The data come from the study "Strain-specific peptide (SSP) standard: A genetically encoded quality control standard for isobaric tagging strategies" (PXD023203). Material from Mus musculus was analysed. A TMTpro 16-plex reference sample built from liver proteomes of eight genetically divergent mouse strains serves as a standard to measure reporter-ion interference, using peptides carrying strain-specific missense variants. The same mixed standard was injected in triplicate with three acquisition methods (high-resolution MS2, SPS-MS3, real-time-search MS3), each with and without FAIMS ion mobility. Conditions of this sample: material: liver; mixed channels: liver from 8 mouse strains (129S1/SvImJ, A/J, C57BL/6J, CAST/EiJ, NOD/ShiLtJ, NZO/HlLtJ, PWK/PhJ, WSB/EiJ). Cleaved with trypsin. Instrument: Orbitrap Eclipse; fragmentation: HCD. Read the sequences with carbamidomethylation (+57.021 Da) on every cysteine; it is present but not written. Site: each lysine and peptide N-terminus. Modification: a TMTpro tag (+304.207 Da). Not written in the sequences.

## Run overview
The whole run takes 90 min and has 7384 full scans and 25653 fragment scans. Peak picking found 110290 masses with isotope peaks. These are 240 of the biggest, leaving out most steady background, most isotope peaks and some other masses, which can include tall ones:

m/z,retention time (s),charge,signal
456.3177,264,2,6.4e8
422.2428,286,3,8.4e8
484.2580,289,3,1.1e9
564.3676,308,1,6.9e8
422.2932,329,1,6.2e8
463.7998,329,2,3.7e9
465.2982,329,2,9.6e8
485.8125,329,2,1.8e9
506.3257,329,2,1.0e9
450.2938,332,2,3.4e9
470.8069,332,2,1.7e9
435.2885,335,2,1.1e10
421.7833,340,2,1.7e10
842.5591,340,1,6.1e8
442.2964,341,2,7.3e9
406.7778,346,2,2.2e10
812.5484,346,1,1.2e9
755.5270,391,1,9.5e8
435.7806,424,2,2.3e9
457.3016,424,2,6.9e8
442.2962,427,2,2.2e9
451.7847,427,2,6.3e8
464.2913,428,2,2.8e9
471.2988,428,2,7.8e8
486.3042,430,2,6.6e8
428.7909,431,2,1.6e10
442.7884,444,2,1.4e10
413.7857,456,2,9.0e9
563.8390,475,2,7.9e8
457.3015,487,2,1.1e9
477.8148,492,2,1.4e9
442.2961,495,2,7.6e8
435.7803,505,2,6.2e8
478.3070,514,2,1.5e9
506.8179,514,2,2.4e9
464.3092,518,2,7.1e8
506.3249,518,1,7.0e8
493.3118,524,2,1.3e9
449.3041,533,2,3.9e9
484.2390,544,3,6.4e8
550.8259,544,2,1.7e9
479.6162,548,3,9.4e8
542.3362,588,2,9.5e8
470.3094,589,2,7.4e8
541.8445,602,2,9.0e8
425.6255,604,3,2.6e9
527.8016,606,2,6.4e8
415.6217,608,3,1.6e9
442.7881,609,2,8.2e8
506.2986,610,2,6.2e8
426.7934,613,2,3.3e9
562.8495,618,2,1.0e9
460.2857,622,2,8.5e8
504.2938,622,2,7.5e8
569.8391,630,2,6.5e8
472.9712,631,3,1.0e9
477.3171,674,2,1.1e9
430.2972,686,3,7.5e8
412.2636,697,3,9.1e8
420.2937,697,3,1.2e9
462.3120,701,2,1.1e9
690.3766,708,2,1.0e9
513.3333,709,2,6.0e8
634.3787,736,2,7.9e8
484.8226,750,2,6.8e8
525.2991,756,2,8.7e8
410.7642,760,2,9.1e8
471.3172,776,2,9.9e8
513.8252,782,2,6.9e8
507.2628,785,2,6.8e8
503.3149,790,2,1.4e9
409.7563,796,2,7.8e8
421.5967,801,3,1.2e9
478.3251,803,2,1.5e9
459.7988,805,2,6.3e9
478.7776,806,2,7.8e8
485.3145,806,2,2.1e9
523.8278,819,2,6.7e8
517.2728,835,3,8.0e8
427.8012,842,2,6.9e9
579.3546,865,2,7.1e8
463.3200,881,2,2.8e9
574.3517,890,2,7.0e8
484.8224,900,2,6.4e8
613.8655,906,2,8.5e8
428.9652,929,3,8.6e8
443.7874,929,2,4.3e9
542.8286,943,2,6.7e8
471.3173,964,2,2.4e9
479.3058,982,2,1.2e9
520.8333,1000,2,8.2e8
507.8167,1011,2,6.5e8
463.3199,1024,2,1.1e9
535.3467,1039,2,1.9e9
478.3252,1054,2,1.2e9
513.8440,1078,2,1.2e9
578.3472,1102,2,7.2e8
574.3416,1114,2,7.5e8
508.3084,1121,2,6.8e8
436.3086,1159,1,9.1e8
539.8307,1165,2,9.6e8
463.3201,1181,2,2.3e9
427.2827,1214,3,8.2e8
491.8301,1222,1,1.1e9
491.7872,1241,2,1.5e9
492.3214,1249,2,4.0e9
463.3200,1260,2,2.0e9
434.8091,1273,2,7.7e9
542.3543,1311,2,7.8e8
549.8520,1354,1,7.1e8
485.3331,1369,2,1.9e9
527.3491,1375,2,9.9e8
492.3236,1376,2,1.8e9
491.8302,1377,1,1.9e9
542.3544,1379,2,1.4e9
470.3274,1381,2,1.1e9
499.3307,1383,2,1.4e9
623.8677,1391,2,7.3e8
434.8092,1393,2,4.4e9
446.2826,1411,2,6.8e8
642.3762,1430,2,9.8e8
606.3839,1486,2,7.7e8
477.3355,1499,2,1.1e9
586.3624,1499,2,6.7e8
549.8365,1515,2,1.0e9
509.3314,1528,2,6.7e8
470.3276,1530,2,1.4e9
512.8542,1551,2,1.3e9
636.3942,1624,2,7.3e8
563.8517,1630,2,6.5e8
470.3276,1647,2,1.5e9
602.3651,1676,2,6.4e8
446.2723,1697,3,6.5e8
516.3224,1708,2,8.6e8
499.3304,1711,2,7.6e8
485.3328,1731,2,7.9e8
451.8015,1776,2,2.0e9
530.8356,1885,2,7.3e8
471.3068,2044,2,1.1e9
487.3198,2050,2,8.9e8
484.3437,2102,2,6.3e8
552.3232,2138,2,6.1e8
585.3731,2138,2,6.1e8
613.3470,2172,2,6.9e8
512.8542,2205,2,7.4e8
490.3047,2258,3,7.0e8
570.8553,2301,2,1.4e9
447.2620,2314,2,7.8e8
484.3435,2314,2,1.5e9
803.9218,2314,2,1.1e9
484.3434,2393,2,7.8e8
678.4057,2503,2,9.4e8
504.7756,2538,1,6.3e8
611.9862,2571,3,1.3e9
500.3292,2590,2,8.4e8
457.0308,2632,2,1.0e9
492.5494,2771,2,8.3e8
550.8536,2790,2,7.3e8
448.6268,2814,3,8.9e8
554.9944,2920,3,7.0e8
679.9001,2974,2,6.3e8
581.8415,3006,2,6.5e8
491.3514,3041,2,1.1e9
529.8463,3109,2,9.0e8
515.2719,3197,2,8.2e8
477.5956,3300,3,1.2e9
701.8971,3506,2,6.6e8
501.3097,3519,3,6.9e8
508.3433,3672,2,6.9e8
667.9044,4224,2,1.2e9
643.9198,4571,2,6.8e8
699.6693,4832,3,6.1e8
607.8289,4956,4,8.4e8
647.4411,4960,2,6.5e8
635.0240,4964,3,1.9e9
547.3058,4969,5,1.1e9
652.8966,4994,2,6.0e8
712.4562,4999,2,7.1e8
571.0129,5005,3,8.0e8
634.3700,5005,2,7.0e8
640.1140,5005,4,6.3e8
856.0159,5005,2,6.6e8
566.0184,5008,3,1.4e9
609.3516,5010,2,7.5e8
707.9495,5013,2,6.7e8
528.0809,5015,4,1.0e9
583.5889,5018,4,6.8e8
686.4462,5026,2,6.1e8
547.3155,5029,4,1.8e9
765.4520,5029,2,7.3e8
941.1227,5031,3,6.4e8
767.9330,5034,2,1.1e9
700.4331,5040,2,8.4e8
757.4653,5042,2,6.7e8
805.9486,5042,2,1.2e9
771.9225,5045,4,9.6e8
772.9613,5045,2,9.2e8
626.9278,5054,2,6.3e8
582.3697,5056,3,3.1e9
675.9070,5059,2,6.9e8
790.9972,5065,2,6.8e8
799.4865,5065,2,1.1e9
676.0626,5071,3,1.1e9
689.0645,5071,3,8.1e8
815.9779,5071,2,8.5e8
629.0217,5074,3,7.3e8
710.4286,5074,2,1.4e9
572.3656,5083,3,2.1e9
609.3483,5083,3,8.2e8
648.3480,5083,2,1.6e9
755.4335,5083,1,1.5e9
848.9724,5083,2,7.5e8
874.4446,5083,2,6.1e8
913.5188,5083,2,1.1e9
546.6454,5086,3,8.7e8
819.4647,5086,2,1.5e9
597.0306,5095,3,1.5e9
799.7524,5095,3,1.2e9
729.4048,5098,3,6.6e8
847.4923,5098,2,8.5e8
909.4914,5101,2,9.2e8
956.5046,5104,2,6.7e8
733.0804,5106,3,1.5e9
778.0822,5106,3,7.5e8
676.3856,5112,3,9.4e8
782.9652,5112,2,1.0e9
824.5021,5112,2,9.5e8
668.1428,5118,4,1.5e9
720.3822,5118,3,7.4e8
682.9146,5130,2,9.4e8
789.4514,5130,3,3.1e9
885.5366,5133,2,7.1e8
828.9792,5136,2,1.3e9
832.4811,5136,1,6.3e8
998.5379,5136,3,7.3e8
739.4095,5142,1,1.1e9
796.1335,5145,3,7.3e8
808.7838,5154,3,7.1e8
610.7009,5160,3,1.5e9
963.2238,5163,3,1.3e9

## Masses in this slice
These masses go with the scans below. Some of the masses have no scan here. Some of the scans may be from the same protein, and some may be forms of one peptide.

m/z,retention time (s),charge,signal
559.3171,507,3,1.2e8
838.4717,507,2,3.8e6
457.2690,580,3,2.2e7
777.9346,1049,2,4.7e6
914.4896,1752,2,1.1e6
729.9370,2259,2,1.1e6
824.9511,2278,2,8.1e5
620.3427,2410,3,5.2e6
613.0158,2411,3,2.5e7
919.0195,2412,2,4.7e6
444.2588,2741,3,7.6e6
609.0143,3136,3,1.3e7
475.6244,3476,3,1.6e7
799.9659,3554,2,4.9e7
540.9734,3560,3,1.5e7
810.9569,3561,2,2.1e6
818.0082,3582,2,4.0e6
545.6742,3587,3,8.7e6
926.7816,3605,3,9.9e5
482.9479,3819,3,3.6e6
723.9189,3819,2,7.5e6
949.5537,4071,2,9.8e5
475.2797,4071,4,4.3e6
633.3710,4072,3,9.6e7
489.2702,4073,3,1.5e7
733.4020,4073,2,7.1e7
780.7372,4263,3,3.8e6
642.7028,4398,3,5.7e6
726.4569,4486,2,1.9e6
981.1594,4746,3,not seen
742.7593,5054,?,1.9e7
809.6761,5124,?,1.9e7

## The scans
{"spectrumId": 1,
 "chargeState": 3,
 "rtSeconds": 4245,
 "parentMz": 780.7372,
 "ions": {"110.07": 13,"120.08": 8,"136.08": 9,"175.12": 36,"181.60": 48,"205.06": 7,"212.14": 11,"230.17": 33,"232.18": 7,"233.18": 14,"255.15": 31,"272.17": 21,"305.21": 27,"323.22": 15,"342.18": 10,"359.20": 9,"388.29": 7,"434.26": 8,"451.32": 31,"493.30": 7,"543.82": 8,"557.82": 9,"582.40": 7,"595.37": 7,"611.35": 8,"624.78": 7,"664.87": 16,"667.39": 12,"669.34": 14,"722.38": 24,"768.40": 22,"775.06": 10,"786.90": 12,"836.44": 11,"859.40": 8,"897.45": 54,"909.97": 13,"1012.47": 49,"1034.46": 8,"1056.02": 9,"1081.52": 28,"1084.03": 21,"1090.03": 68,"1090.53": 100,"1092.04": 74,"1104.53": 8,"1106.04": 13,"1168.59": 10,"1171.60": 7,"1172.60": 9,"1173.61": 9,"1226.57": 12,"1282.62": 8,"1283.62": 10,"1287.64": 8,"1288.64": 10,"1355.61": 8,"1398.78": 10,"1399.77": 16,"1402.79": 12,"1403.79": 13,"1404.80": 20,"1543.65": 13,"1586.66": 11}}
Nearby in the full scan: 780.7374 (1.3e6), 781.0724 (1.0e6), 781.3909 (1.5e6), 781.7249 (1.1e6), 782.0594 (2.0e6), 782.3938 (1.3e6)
What each peak is:
ion	m/z
immonium F	120.08
immonium Y	136.08
y1	175.12
y2-NH3	255.15
y2	272.17
whole tag	305.21
y3-NH3	342.18
y3	359.20
b3 2+	493.30
b4 2+	557.82
b6 2+	664.87
y5	669.34
b7 2+	722.38
y6	768.40
p-NH3 3+	775.06
b8 2+	786.90
b9 2+	836.44
y7	897.45
b10 2+	909.97
y8	1012.47
y10	1226.57
y11	1355.61
y13-NH3	1586.66
Ranked matches:
* KPEEVDDEVFYSPR plus a sodium ion in place of a proton (+21.982 Da), site not determined 90%
From: Ornithine transcarbamylase, mitochondrial (Otc, P11725)

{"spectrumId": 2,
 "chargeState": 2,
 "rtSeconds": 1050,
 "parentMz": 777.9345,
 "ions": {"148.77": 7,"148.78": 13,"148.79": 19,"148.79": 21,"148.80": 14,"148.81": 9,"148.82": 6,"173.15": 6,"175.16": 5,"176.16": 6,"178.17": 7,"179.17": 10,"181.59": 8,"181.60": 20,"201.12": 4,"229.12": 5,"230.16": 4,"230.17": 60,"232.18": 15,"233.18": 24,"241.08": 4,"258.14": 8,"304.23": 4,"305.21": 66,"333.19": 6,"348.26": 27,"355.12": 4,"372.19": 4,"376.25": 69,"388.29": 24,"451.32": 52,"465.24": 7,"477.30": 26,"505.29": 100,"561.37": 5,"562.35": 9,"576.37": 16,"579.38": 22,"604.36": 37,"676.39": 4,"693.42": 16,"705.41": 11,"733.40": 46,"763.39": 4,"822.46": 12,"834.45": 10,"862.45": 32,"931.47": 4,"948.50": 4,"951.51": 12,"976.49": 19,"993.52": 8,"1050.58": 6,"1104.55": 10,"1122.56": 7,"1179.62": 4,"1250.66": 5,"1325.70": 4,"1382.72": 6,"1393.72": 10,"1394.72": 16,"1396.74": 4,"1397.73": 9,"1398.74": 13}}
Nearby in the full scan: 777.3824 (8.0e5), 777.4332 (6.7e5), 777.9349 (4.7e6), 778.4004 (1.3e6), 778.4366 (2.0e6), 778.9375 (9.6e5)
What each peak is:
ion	m/z
EV-CO internal	201.12
EV internal	229.12
whole tag	305.21
a1	348.26
b1	376.25
y1	451.32
a2	477.30
b2	505.29
y2-H2O	561.37
y2-NH3	562.35
a3	576.37
y2	579.38
b3	604.36
y3-NH3	676.39
y3	693.42
a4	705.41
b4	733.40
y4	822.46
a5	834.45
b5	862.45
a6	948.50
y5	951.51
b6	976.49
y6	1050.58
b7	1104.55
y7	1179.62
Ranked matches:
* AEVEENQK 99%
From: UDP-glucose:glycoprotein glucosyltransferase 1 (Uggt1, Q6P5E4)

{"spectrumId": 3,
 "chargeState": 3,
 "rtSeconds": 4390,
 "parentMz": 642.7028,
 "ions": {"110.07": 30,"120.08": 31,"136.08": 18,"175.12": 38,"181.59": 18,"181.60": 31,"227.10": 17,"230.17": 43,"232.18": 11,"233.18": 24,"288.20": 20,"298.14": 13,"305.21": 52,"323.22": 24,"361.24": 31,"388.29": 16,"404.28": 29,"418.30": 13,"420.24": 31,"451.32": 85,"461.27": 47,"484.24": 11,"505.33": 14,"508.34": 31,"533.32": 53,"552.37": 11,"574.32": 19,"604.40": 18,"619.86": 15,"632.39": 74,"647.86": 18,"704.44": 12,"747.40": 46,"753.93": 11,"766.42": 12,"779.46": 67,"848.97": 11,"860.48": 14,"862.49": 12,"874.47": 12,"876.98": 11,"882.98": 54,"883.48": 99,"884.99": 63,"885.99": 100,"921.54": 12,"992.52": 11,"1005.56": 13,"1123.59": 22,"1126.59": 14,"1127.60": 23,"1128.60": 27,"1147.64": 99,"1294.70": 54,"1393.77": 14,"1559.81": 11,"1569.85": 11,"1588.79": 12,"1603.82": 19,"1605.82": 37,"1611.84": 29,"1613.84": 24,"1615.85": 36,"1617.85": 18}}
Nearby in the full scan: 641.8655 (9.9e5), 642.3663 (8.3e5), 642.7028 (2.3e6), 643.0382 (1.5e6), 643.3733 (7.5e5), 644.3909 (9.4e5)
What each peak is:
ion	m/z
immonium F	120.08
PEA internal	298.14
whole tag	305.21
y3 2+	361.24
b1	420.24
y1	451.32
y5 2+	461.27
a2	505.33
b2	533.32
y7 2+	574.32
a3	604.40
b3	632.39
y8 2+	647.86
y3-NH3	704.44
y10 2+	753.93
b4	779.46
y5	921.54
b6	1005.56
y7	1147.64
y8	1294.70
y9	1393.77
Ranked matches:
* S[Formyl]LVFPEAENRK 90%
From: Ornithine transcarbamylase, mitochondrial (Otc, P11725)

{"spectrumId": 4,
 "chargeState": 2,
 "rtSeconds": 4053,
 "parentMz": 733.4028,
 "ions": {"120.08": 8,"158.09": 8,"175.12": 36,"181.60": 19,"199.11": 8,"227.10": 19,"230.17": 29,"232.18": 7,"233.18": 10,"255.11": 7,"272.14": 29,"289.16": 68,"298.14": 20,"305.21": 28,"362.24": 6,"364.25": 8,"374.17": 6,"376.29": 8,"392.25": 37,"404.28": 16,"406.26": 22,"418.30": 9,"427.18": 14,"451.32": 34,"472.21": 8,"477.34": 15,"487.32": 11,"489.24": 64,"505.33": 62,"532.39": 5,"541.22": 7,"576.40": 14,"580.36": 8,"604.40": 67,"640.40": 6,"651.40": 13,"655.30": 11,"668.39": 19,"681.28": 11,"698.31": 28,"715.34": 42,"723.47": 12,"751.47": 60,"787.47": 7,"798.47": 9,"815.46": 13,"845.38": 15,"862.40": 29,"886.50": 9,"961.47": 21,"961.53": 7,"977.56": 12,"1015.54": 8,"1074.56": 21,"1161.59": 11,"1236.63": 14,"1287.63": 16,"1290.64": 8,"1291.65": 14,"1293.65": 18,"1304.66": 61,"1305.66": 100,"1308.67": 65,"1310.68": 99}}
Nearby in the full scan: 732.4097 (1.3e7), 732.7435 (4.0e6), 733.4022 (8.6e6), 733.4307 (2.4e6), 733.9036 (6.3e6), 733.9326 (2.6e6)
What each peak is:
ion	m/z
immonium F	120.08
y1-NH3	158.09
y1	175.12
PE-CO internal	199.11
PE internal	227.10
y2-NH3	272.14
y2	289.16
PEA internal	298.14
whole tag	305.21
a1	364.25
FPE internal	374.17
b1	392.25
PEAE internal	427.18
y4-NH3	472.21
a2	477.34
b2-H2O	487.32
y4	489.24
b2	505.33
PEAEN internal	541.22
a3	576.40
b3	604.40
y6-NH3	698.31
y6	715.34
a4	723.47
b4	751.47
y7-NH3	845.38
y7	862.40
y8	961.47
b6	977.56
y9	1074.56
Ranked matches:
* SLVFPEAENR 99%
From: Ornithine transcarbamylase, mitochondrial (Otc, P11725)

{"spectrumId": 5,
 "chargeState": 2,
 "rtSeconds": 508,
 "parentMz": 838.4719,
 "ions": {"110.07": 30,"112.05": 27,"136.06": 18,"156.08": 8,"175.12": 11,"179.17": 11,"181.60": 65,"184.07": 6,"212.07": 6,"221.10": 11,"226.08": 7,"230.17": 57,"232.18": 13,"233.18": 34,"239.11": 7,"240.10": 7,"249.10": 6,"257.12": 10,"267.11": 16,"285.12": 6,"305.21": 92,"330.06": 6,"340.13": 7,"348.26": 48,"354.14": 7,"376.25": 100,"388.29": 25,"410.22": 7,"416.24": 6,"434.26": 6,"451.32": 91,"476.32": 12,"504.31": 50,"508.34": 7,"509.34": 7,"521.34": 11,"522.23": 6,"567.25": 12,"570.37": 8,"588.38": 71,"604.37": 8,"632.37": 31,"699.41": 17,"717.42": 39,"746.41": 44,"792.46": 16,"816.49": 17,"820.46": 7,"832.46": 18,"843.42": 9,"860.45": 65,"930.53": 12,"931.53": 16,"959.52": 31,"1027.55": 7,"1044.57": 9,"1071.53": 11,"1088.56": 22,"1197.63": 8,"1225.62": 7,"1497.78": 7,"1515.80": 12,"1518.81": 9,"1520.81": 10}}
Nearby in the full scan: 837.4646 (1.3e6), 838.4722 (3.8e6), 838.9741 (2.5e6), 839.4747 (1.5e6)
What each peak is:
ion	m/z
immonium H	110.07
EH-CO internal	239.11
EH-H2O internal	249.10
QQ internal	257.12
EH internal	267.11
whole tag	305.21
a1	348.26
b1	376.25
y1	451.32
a2	476.32
b2	504.31
y2-H2O	570.37
y2	588.38
a3	604.37
b3	632.37
y3-H2O	699.41
y3	717.42
b4	746.41
y4	816.49
a5	832.46
b5-NH3	843.42
b5	860.45
y5	930.53
a6	931.53
b6	959.52
y6-NH3	1027.55
y6	1044.57
b7-NH3	1071.53
b7	1088.56
a8	1197.63
b8	1225.62
Ranked matches:
* AQQNNVEHK 99%
From: Small ribosomal subunit protein eS7 (Rps7, P62082)

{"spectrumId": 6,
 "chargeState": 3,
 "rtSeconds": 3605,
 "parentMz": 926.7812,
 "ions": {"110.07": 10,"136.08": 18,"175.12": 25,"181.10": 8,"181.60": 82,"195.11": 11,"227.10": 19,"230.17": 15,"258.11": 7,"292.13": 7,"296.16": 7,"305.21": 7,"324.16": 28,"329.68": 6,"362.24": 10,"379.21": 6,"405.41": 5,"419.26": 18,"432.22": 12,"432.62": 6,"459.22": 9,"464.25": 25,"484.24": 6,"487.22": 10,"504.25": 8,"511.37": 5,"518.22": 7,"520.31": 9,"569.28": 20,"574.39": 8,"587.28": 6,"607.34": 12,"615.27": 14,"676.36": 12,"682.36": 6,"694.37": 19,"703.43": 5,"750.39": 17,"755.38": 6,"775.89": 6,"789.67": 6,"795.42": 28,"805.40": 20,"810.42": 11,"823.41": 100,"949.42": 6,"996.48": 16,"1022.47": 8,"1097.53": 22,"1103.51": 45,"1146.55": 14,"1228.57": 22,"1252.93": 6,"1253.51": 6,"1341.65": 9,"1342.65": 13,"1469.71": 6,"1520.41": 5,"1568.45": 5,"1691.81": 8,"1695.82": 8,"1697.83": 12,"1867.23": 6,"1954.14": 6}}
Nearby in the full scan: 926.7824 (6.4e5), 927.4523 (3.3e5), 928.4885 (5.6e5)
What each peak is:
ion	m/z
immonium H	110.07
immonium Y	136.08
y1	175.12
PP internal	195.11
EP internal	227.10
EQ internal	258.11
YQ internal	292.13
whole tag	305.21
EPP internal	324.16
QIH internal	379.21
b1	419.26
y3	432.22
PPEY internal	487.22
PEYQ internal	518.22
b2	520.31
y4	569.28
b3	607.34
PPEYQ internal	615.27
b4-H2O	676.36
y5	682.36
b4	694.37
a5	795.42
b5-H2O	805.40
y6	810.42
b5	823.41
y8	996.48
y9	1097.53
b8	1146.55
y10	1228.57
y11	1341.65
y11 isotope	1342.65
y12	1469.71
Ranked matches:
* NTSSEPPEYQLMTGEQIHQER 99%
From: Translation initiation factor IF-3, mitochondrial (Mtif3, Q9CZD5)

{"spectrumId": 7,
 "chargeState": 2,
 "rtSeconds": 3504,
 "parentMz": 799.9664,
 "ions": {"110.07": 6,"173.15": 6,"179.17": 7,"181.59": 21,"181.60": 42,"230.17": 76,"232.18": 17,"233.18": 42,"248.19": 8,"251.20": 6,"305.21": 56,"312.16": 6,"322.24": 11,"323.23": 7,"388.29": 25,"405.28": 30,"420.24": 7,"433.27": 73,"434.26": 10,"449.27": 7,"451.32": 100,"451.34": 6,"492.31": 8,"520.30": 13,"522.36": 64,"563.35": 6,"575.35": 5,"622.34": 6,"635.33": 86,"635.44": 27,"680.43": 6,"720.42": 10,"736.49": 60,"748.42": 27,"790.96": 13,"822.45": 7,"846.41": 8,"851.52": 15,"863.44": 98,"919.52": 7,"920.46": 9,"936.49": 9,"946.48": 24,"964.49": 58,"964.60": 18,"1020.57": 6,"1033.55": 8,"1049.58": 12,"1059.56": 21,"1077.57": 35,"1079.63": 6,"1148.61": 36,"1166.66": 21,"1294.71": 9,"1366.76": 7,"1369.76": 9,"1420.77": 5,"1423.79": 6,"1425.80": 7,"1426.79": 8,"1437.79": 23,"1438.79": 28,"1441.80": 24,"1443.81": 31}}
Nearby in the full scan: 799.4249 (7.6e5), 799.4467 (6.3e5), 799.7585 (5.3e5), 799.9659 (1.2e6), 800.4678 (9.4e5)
What each peak is:
ion	m/z
whole tag	305.21
a1	405.28
b1	433.27
y1	451.32
a2	492.31
b2	520.30
y2	522.36
b3	635.33
y3	635.44
a4	720.42
y4	736.49
b4	748.42
p-H2O 2+	790.96
b5-NH3	846.41
y5	851.52
b5	863.44
a6	936.49
b6-H2O	946.48
b6	964.49
y6	964.60
a7	1049.58
b7-H2O	1059.56
b7	1077.57
y7	1079.63
b8	1148.61
y8	1166.66
Ranked matches:
* QSDLDTLAK 99%
From: Ornithine transcarbamylase, mitochondrial (Otc, P11725)

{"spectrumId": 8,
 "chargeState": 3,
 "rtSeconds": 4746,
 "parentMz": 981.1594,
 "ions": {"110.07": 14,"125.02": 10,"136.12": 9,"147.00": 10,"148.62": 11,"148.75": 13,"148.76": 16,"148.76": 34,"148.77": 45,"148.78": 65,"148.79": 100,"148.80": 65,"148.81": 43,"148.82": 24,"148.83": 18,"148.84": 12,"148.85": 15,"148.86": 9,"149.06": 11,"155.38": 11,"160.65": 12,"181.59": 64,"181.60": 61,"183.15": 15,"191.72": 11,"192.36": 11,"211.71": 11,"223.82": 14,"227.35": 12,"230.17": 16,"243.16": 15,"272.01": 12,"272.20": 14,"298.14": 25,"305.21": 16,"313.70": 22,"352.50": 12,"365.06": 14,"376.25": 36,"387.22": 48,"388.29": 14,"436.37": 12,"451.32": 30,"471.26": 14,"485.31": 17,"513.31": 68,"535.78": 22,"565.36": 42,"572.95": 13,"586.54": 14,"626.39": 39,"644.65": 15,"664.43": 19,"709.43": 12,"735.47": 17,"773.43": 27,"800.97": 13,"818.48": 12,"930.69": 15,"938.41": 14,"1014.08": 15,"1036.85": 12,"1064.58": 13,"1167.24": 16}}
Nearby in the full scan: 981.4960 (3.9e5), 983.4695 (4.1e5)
What each peak is:
ion	m/z
immonium H	110.07
PAE internal	298.14
whole tag	305.21
b3 2+	313.70
b1	376.25
b4 2+	387.22
y1	451.32
b6 2+	471.26
a2	485.31
b2	513.31
b7 2+	535.78
y2	565.36
b3	626.39
y3	664.43
b4-CH4SO	709.43
y4	735.47
b4	773.43
Ranked matches:
* AHIM[Oxidation]PAEFSSCPLNSDEAVNK 99%
From: Ester hydrolase C11orf54 homolog (Q91V76)

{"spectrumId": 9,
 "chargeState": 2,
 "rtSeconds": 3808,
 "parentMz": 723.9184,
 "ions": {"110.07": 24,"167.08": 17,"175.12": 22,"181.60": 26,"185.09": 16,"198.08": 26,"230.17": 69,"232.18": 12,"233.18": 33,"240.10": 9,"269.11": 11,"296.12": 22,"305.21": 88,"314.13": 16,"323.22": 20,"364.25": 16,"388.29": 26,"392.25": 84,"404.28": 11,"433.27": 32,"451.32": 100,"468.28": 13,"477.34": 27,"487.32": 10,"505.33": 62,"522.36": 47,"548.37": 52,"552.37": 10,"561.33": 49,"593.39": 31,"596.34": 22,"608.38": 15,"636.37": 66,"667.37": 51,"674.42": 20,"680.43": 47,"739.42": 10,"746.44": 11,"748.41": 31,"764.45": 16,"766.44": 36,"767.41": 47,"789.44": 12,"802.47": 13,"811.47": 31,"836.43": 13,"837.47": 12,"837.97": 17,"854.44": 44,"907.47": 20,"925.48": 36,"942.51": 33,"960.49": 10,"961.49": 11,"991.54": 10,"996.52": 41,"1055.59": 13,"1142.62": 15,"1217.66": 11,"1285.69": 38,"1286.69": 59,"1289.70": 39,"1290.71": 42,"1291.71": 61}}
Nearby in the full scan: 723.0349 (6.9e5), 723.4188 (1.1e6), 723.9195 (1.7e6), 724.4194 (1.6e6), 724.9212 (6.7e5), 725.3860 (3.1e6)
What each peak is:
ion	m/z
whole tag	305.21
a1	364.25
b1	392.25
y1	451.32
a2	477.34
b2-H2O	487.32
b2	505.33
y2	522.36
y3	593.39
a3	608.38
b3	636.37
y4	680.43
a4	739.42
b4	767.41
y5	811.47
b5-H2O	836.43
b5	854.44
b6-H2O	907.47
b6	925.48
y6	942.51
b7	996.52
y7	1055.59
Ranked matches:
* SIMMSAAK 99%
From: Ornithine transcarbamylase, mitochondrial (Otc, P11725)

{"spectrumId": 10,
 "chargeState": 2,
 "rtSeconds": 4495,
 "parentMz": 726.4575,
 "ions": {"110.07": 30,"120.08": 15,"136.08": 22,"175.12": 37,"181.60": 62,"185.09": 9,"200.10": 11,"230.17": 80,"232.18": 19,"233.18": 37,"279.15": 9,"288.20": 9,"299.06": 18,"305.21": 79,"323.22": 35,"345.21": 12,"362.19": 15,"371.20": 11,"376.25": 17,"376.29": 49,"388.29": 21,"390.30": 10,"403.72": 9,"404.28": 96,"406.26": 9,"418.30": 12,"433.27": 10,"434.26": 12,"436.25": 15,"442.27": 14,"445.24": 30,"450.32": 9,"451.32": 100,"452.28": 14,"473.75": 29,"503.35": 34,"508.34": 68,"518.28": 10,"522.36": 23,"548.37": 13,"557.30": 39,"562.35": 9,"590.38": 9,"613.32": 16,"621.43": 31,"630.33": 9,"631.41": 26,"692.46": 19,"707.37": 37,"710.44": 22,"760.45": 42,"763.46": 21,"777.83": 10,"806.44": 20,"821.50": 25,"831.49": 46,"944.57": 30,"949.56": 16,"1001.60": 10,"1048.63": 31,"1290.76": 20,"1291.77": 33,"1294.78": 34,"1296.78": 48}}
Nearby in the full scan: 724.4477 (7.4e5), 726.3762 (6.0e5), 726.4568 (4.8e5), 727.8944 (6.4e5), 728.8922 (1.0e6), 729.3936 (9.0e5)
What each peak is:
ion	m/z
whole tag	305.21
EALG internal	371.20
a1	376.29
b1	404.28
y1	451.32
b2	503.35
y2	508.34
y3	621.43
b3	631.41
y4	692.46
b4	760.45
y5	821.50
b5	831.49
b6	944.57
y6	949.56
b7	1001.60
y7	1048.63
Ranked matches:
* VVQEALGK 99%
From: Solute carrier organic anion transporter family member 2B1 (Slco2b1, Q8BXB6)

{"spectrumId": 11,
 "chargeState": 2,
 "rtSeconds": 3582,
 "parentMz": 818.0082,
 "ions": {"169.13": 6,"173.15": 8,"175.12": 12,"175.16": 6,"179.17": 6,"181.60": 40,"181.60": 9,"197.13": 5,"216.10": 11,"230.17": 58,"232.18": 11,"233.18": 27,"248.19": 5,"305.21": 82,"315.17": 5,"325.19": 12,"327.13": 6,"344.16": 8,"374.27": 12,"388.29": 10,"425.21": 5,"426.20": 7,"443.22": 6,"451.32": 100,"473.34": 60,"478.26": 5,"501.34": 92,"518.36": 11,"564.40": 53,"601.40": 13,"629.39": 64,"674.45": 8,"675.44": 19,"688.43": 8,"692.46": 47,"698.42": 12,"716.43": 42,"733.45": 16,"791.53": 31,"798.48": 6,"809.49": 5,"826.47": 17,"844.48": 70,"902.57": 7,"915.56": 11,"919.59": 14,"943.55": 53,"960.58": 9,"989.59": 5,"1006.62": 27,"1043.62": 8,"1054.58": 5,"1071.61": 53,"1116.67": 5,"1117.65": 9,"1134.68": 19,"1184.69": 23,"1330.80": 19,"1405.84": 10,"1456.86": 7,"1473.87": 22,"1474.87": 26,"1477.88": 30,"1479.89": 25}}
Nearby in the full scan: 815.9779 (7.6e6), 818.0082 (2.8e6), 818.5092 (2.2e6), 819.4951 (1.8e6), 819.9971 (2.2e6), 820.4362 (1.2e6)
What each peak is:
ion	m/z
QS internal	216.10
whole tag	305.21
VQS internal	315.17
QSQ internal	344.16
a1	374.27
VQSQ internal	443.22
y1	451.32
a2	473.34
b2	501.34
y2	564.40
a3	601.40
b3	629.39
y3-H2O	674.45
y3-NH3	675.44
a4	688.43
y3	692.46
b4-H2O	698.42
b4	716.43
y4	791.53
p-NH3 2+	809.49
b5-H2O	826.47
b5	844.48
y5-NH3	902.57
a6	915.56
y5	919.59
b6	943.55
y6-NH3	989.59
y6	1006.62
a7	1043.62
b7-NH3	1054.58
b7	1071.61
y7-H2O	1116.67
y7-NH3	1117.65
y7	1134.68
b8	1184.69
Ranked matches:
* PVQSQVQLK 99%
From: Ornithine transcarbamylase, mitochondrial (Otc, P11725)

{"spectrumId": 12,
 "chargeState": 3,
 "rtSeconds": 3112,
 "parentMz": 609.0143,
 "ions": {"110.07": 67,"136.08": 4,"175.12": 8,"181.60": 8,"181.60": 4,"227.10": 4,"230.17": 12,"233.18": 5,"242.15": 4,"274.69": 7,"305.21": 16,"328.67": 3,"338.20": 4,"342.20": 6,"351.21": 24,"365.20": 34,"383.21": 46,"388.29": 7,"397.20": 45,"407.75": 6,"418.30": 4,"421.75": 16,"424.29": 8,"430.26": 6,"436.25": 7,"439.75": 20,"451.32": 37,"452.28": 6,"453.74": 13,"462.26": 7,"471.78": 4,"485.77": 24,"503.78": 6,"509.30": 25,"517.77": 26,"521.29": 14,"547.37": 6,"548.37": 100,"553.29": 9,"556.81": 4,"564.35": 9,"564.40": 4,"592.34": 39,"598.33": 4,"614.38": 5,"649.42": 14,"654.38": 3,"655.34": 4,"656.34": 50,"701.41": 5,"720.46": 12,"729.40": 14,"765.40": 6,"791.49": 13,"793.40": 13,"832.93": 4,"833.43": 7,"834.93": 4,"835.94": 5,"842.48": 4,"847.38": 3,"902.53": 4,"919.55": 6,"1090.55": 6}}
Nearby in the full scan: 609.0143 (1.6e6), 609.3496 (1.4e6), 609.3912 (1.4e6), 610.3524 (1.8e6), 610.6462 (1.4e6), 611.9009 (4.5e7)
What each peak is:
ion	m/z
immonium H	110.07
LQ internal	242.15
y2 2+	274.69
whole tag	305.21
b4 2+	397.20
a1	424.29
y1	451.32
b1	452.28
b5 2+	453.74
b2	509.30
b6 2+	517.77
y2	548.37
b7 2+	553.29
b3-CH4SO	592.34
y3	649.42
b3	656.34
y4	720.46
b4-CH4SO	729.40
a4	765.40
y5	791.49
b4	793.40
b5-CH4SO	842.48
y6-NH3	902.53
y6	919.55
Ranked matches:
* FGM[Oxidation]HLQAATPK 99%
From: Ornithine transcarbamylase, mitochondrial (Otc, P11725)

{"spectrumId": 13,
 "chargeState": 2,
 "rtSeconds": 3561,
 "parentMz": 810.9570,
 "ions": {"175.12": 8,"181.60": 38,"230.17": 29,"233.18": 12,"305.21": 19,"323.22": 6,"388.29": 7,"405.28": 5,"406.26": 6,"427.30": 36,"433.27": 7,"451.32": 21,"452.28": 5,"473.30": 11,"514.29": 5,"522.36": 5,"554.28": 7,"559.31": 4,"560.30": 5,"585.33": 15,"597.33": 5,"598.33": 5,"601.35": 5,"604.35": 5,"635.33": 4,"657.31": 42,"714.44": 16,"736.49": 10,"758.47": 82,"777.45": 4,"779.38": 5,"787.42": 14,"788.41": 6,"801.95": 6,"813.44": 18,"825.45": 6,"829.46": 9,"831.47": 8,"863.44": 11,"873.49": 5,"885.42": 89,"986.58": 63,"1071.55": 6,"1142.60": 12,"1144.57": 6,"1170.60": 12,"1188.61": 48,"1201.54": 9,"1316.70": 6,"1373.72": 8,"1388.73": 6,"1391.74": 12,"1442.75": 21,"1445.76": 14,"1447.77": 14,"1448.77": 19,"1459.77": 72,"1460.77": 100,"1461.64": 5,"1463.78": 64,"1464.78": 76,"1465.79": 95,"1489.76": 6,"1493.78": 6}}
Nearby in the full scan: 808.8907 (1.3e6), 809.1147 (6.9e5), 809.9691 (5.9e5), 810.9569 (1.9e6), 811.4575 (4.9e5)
Relative to scan 7, the neutral mass is about 21.98 Da heavier. Recurring here: that scan's b1, b3, y1, y2 and y4. Moved by the same mass: that scan's b5 to 885.42, b8 to 1170.60, y5 to 873.49, y6 to 986.58.
What each peak is:
ion	m/z
whole tag	305.21
a1	405.28
b1	433.27
y1	451.32
y2	522.36
b3	635.33
y4	736.49
p-H2O 2+	801.95
y5	873.49
b5	885.42
y6	986.58
a8	1142.60
b8	1170.60
Ranked matches:
* QSDLDTLAK, carrying a sodium ion in place of a proton (+21.982 Da) at an undetermined site 90%
From: Ornithine transcarbamylase, mitochondrial (Otc, P11725)

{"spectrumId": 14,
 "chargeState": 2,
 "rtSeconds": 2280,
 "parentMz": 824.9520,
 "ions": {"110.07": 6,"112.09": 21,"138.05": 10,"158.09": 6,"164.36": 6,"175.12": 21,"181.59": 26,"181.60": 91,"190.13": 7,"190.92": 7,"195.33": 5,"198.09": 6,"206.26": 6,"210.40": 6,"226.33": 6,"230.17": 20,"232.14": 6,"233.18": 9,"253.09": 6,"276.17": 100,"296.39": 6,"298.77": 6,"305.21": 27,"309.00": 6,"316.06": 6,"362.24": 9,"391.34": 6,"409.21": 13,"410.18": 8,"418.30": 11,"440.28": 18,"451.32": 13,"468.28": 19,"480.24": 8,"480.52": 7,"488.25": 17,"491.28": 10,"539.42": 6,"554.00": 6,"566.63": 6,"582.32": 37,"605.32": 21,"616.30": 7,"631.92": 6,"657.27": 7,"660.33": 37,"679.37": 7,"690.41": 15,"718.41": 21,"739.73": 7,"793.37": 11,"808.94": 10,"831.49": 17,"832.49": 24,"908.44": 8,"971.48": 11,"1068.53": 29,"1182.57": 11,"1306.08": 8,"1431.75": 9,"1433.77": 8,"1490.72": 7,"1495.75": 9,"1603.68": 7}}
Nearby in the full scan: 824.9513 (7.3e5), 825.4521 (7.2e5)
What each peak is: none made
Ranked matches: no peptide assigned

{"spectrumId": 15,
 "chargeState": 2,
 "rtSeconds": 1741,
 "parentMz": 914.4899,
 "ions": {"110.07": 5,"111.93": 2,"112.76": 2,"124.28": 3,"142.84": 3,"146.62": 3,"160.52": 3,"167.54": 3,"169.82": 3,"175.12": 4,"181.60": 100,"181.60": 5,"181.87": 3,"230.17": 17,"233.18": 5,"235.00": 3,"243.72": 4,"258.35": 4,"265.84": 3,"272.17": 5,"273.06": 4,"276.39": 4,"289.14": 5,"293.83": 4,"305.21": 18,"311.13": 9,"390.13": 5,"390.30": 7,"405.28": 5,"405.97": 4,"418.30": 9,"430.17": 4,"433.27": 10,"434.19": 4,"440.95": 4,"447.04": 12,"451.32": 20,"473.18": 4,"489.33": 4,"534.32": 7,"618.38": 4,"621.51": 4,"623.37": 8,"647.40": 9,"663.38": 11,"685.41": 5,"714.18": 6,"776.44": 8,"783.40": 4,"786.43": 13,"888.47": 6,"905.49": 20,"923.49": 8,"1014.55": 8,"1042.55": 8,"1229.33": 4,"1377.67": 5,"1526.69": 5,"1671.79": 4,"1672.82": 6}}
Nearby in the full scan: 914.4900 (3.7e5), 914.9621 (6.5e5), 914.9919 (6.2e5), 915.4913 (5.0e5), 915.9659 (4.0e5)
What each peak is:
ion	m/z
immonium H	110.07
whole tag	305.21
a1	405.28
EHY internal	430.17
b1	433.27
y1	451.32
HYGD internal	473.18
b2	534.32
y3	623.37
b3	647.40
b4	776.44
y4	786.43
b5-NH3	888.47
b5	905.49
y5	923.49
a6	1014.55
b6	1042.55
b9	1377.67
Ranked matches:
* QTLEEHYGDK 99%
From: Ester hydrolase C11orf54 homolog (Q91V76)

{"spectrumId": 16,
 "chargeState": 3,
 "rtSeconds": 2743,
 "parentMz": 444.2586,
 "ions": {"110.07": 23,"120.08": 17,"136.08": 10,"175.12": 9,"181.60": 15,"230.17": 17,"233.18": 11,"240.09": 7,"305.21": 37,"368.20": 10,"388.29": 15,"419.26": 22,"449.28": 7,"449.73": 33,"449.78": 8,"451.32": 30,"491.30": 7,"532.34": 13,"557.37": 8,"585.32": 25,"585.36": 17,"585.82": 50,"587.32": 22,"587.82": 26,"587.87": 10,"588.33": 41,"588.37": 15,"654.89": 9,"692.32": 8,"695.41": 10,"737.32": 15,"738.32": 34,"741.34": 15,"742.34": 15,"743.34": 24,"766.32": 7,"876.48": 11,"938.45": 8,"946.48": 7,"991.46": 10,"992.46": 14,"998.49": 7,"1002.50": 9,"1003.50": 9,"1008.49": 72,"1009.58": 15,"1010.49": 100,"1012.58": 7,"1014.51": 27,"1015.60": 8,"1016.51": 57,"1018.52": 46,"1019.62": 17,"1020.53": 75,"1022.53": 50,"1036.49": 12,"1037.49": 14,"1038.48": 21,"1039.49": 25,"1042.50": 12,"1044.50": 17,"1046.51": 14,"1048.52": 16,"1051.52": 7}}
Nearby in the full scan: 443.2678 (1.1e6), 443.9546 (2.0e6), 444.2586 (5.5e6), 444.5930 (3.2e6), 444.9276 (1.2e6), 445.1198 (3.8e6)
What each peak is: none made
Ranked matches: unidentified

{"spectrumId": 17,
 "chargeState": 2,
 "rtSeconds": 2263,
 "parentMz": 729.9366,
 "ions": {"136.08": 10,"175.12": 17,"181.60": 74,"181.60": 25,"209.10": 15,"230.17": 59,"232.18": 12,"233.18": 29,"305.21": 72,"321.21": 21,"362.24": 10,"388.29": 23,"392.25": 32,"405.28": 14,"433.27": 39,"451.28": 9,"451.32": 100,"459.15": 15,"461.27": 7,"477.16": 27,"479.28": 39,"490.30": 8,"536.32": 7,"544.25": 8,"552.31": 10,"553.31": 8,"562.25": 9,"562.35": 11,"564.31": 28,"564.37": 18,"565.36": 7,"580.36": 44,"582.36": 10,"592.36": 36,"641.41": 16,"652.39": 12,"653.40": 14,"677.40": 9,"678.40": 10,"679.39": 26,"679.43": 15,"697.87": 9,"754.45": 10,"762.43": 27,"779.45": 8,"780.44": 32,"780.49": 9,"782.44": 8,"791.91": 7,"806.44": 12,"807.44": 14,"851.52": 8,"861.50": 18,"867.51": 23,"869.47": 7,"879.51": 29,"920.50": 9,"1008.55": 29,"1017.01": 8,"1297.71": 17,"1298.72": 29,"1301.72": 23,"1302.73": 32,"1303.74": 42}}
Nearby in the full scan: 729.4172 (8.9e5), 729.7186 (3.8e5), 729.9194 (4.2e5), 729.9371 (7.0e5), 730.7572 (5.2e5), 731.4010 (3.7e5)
What each peak is:
ion	m/z
whole tag	305.21
b1	392.25
a2	451.28
y1	451.32
b2-H2O	461.27
b2	479.28
y2-H2O	562.35
a3	564.37
y2	580.36
b3	592.36
b4	679.39
y3	679.43
b5-H2O	762.43
b5	780.44
a6	851.52
b6-H2O	861.50
y5	867.51
b6	879.51
b7	1008.55
Ranked matches:
* SSISTVEK 99%
From: Solute carrier organic anion transporter family member 2B1 (Slco2b1, Q8BXB6)

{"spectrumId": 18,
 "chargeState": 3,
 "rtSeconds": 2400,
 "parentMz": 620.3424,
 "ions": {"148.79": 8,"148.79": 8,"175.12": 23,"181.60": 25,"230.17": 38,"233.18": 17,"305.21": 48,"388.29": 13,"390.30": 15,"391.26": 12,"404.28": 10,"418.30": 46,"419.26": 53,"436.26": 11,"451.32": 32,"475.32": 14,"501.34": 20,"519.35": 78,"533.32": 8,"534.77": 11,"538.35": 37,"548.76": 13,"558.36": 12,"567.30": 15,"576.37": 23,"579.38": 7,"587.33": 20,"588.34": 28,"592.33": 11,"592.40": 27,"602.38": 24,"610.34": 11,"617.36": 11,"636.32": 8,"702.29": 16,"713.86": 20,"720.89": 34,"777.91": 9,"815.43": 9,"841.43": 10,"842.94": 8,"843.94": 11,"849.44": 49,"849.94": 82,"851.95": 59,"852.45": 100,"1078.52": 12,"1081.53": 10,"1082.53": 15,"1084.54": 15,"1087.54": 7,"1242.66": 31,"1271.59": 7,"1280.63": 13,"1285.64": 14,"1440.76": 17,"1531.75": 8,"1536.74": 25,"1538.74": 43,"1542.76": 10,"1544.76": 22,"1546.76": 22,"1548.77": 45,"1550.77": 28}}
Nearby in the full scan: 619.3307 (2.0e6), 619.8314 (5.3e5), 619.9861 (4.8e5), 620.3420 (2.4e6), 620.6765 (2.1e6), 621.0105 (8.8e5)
What each peak is:
ion	m/z
whole tag	305.21
a1	391.26
b1	419.26
y1	451.32
y2	579.38
b3	617.36
y11 2+	720.89
b6-NH3	841.43
b8-H2O	1078.52
y9	1242.66
y11	1440.76
Ranked matches:
* NPTPGSSELAQK and a sodium ion in place of a proton (+21.982 Da), position not fixed by the fragments 30%
From: Arylacetamide deacetylase (Aadac, Q99PG0), if the peptide is right

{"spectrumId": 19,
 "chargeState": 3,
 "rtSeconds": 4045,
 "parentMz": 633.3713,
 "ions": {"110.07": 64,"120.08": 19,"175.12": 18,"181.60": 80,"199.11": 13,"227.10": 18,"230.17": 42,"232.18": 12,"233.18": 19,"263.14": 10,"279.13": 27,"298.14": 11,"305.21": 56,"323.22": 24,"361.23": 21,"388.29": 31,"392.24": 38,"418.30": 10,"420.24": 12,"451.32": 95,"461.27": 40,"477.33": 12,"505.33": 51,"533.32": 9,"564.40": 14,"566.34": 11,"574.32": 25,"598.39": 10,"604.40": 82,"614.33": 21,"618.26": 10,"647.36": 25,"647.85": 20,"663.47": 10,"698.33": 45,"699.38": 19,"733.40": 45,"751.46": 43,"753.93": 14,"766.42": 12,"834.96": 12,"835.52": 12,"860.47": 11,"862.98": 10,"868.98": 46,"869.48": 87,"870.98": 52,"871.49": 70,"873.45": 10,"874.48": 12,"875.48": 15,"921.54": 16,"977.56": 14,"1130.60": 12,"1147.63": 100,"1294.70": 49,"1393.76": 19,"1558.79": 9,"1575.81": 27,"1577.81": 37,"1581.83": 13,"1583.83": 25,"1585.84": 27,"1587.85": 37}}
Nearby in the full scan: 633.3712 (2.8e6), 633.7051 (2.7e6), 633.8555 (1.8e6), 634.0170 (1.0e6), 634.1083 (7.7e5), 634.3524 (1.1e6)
Relative to scan 3, this peptide measures about 27.99 Da lighter. Shared peaks include that scan's y5, y5 2+, y7, y7 2+, y8, y8 2+, y9 and y10 2+. Moved by the same mass: that scan's b1 to 392.24, b2 to 505.33, b3 to 604.40, b4 to 751.46, b6 to 977.56.
What each peak is:
ion	m/z
immonium F	120.08
PEA internal	298.14
whole tag	305.21
y3 2+	361.23
b1	392.24
y1	451.32
y5 2+	461.27
a2	477.33
b2	505.33
y7 2+	574.32
b3	604.40
y8 2+	647.85
b4	751.46
y10 2+	753.93
y5	921.54
b6	977.56
y7-NH3	1130.60
y7	1147.63
y8	1294.70
y9	1393.76
Ranked matches:
* SLVFPEAENRK 99%
From: Ornithine transcarbamylase, mitochondrial (Otc, P11725)

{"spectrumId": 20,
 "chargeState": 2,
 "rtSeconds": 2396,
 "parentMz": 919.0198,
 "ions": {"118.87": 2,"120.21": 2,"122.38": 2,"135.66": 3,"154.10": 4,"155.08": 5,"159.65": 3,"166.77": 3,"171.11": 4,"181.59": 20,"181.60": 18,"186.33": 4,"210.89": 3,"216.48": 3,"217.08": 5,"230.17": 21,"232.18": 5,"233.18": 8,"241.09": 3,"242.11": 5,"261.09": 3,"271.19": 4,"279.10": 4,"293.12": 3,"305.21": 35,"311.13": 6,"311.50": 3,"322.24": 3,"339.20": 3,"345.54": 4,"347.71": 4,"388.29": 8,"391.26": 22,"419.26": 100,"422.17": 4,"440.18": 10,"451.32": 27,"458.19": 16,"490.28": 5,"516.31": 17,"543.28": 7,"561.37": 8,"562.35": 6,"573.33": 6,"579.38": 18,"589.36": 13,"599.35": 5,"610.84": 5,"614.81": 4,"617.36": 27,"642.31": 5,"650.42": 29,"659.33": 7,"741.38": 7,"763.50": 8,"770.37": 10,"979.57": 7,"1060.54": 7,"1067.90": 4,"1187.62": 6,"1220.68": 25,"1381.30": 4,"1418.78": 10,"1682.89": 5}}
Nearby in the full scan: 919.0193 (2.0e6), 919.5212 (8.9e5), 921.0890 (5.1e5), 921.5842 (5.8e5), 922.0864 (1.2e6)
What each peak is:
ion	m/z
PG internal	155.08
SE internal	217.08
PGS internal	242.11
whole tag	305.21
a1	391.26
b1	419.26
y1	451.32
PGSSE internal	458.19
b2	516.31
y2-H2O	561.37
y2-NH3	562.35
y2	579.38
a3	589.36
b3-H2O	599.35
y9 2+	610.84
b3	617.36
y3	650.42
y4	763.50
y6	979.57
b9	1187.62
y9	1220.68
y11	1418.78
Ranked matches:
* NPTPGSSELAQK 99%
From: Arylacetamide deacetylase (Aadac, Q99PG0)

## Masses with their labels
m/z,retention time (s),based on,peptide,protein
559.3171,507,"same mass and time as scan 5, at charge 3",AQQNNVEHK,Rps7
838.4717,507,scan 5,AQQNNVEHK,Rps7
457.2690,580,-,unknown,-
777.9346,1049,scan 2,AEVEENQK,Uggt1
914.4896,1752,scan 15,QTLEEHYGDK,Ester hydrolase C11orf54 homolog (Q91V76)
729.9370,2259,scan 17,SSISTVEK,Slco2b1
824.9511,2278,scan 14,unknown,-
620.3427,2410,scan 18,NPTPGSSELAQK + a sodium ion in place of a proton (+21.982 Da) (site open) (only a guess),"Aadac, if the peptide is right"
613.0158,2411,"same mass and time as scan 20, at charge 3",NPTPGSSELAQK,Aadac
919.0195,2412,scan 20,NPTPGSSELAQK,Aadac
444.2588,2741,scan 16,unknown,-
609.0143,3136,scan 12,FGM[Oxidation]HLQAATPK,Otc
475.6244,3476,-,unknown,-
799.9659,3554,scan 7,QSDLDTLAK,Otc
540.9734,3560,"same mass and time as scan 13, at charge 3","QSDLDTLAK, carrying a sodium ion in place of a proton (+21.982 Da) at an undetermined site",Otc
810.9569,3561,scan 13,"QSDLDTLAK and a sodium ion in place of a proton (+21.982 Da), position not fixed by the fragments",Otc
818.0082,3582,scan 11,PVQSQVQLK,Otc
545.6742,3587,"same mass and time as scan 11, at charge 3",PVQSQVQLK,Otc
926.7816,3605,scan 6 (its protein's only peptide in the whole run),NTSSEPPEYQLMTGEQIHQER,Mtif3 (rests on one peptide)
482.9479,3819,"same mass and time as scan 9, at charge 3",SIMMSAAK,Otc
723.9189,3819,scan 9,SIMMSAAK,Otc
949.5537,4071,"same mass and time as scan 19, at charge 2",SLVFPEAENRK,Otc
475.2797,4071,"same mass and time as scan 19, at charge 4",SLVFPEAENRK,Otc
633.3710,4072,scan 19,SLVFPEAENRK,Otc
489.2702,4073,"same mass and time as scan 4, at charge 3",SLVFPEAENR,Otc
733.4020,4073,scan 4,SLVFPEAENR,Otc
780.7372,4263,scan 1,KPEEVDDEVFYSPR with a sodium ion in place of a proton (+21.982 Da) (unlocalised),Otc
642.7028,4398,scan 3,S[Formyl]LVFPEAENRK,Otc
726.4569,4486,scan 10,VVQEALGK,Slco2b1
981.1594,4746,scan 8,AHIM[Oxidation]PAEFSSCPLNSDEAVNK,Ester hydrolase C11orf54 homolog (Q91V76)
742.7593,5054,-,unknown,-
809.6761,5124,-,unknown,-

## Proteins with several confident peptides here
- Scans 1, 3, 4, 7, 9, 11, 12, 13 and 19: 7 peptides of Ornithine transcarbamylase, mitochondrial (Otc, P11725). These scans cover residues 30-38, 145-153, 203-221 and 307-331 of its 354 residues.
- Scans 8 and 15: 2 peptides of Ester hydrolase C11orf54 homolog (Q91V76). These scans cover residues 190-199 and 216-236 of its 315 residues.
- Scans 10 and 17: 2 peptides of Solute carrier organic anion transporter family member 2B1 (Slco2b1, Q8BXB6). These scans cover residues 63-70 and 513-520 of its 683 residues.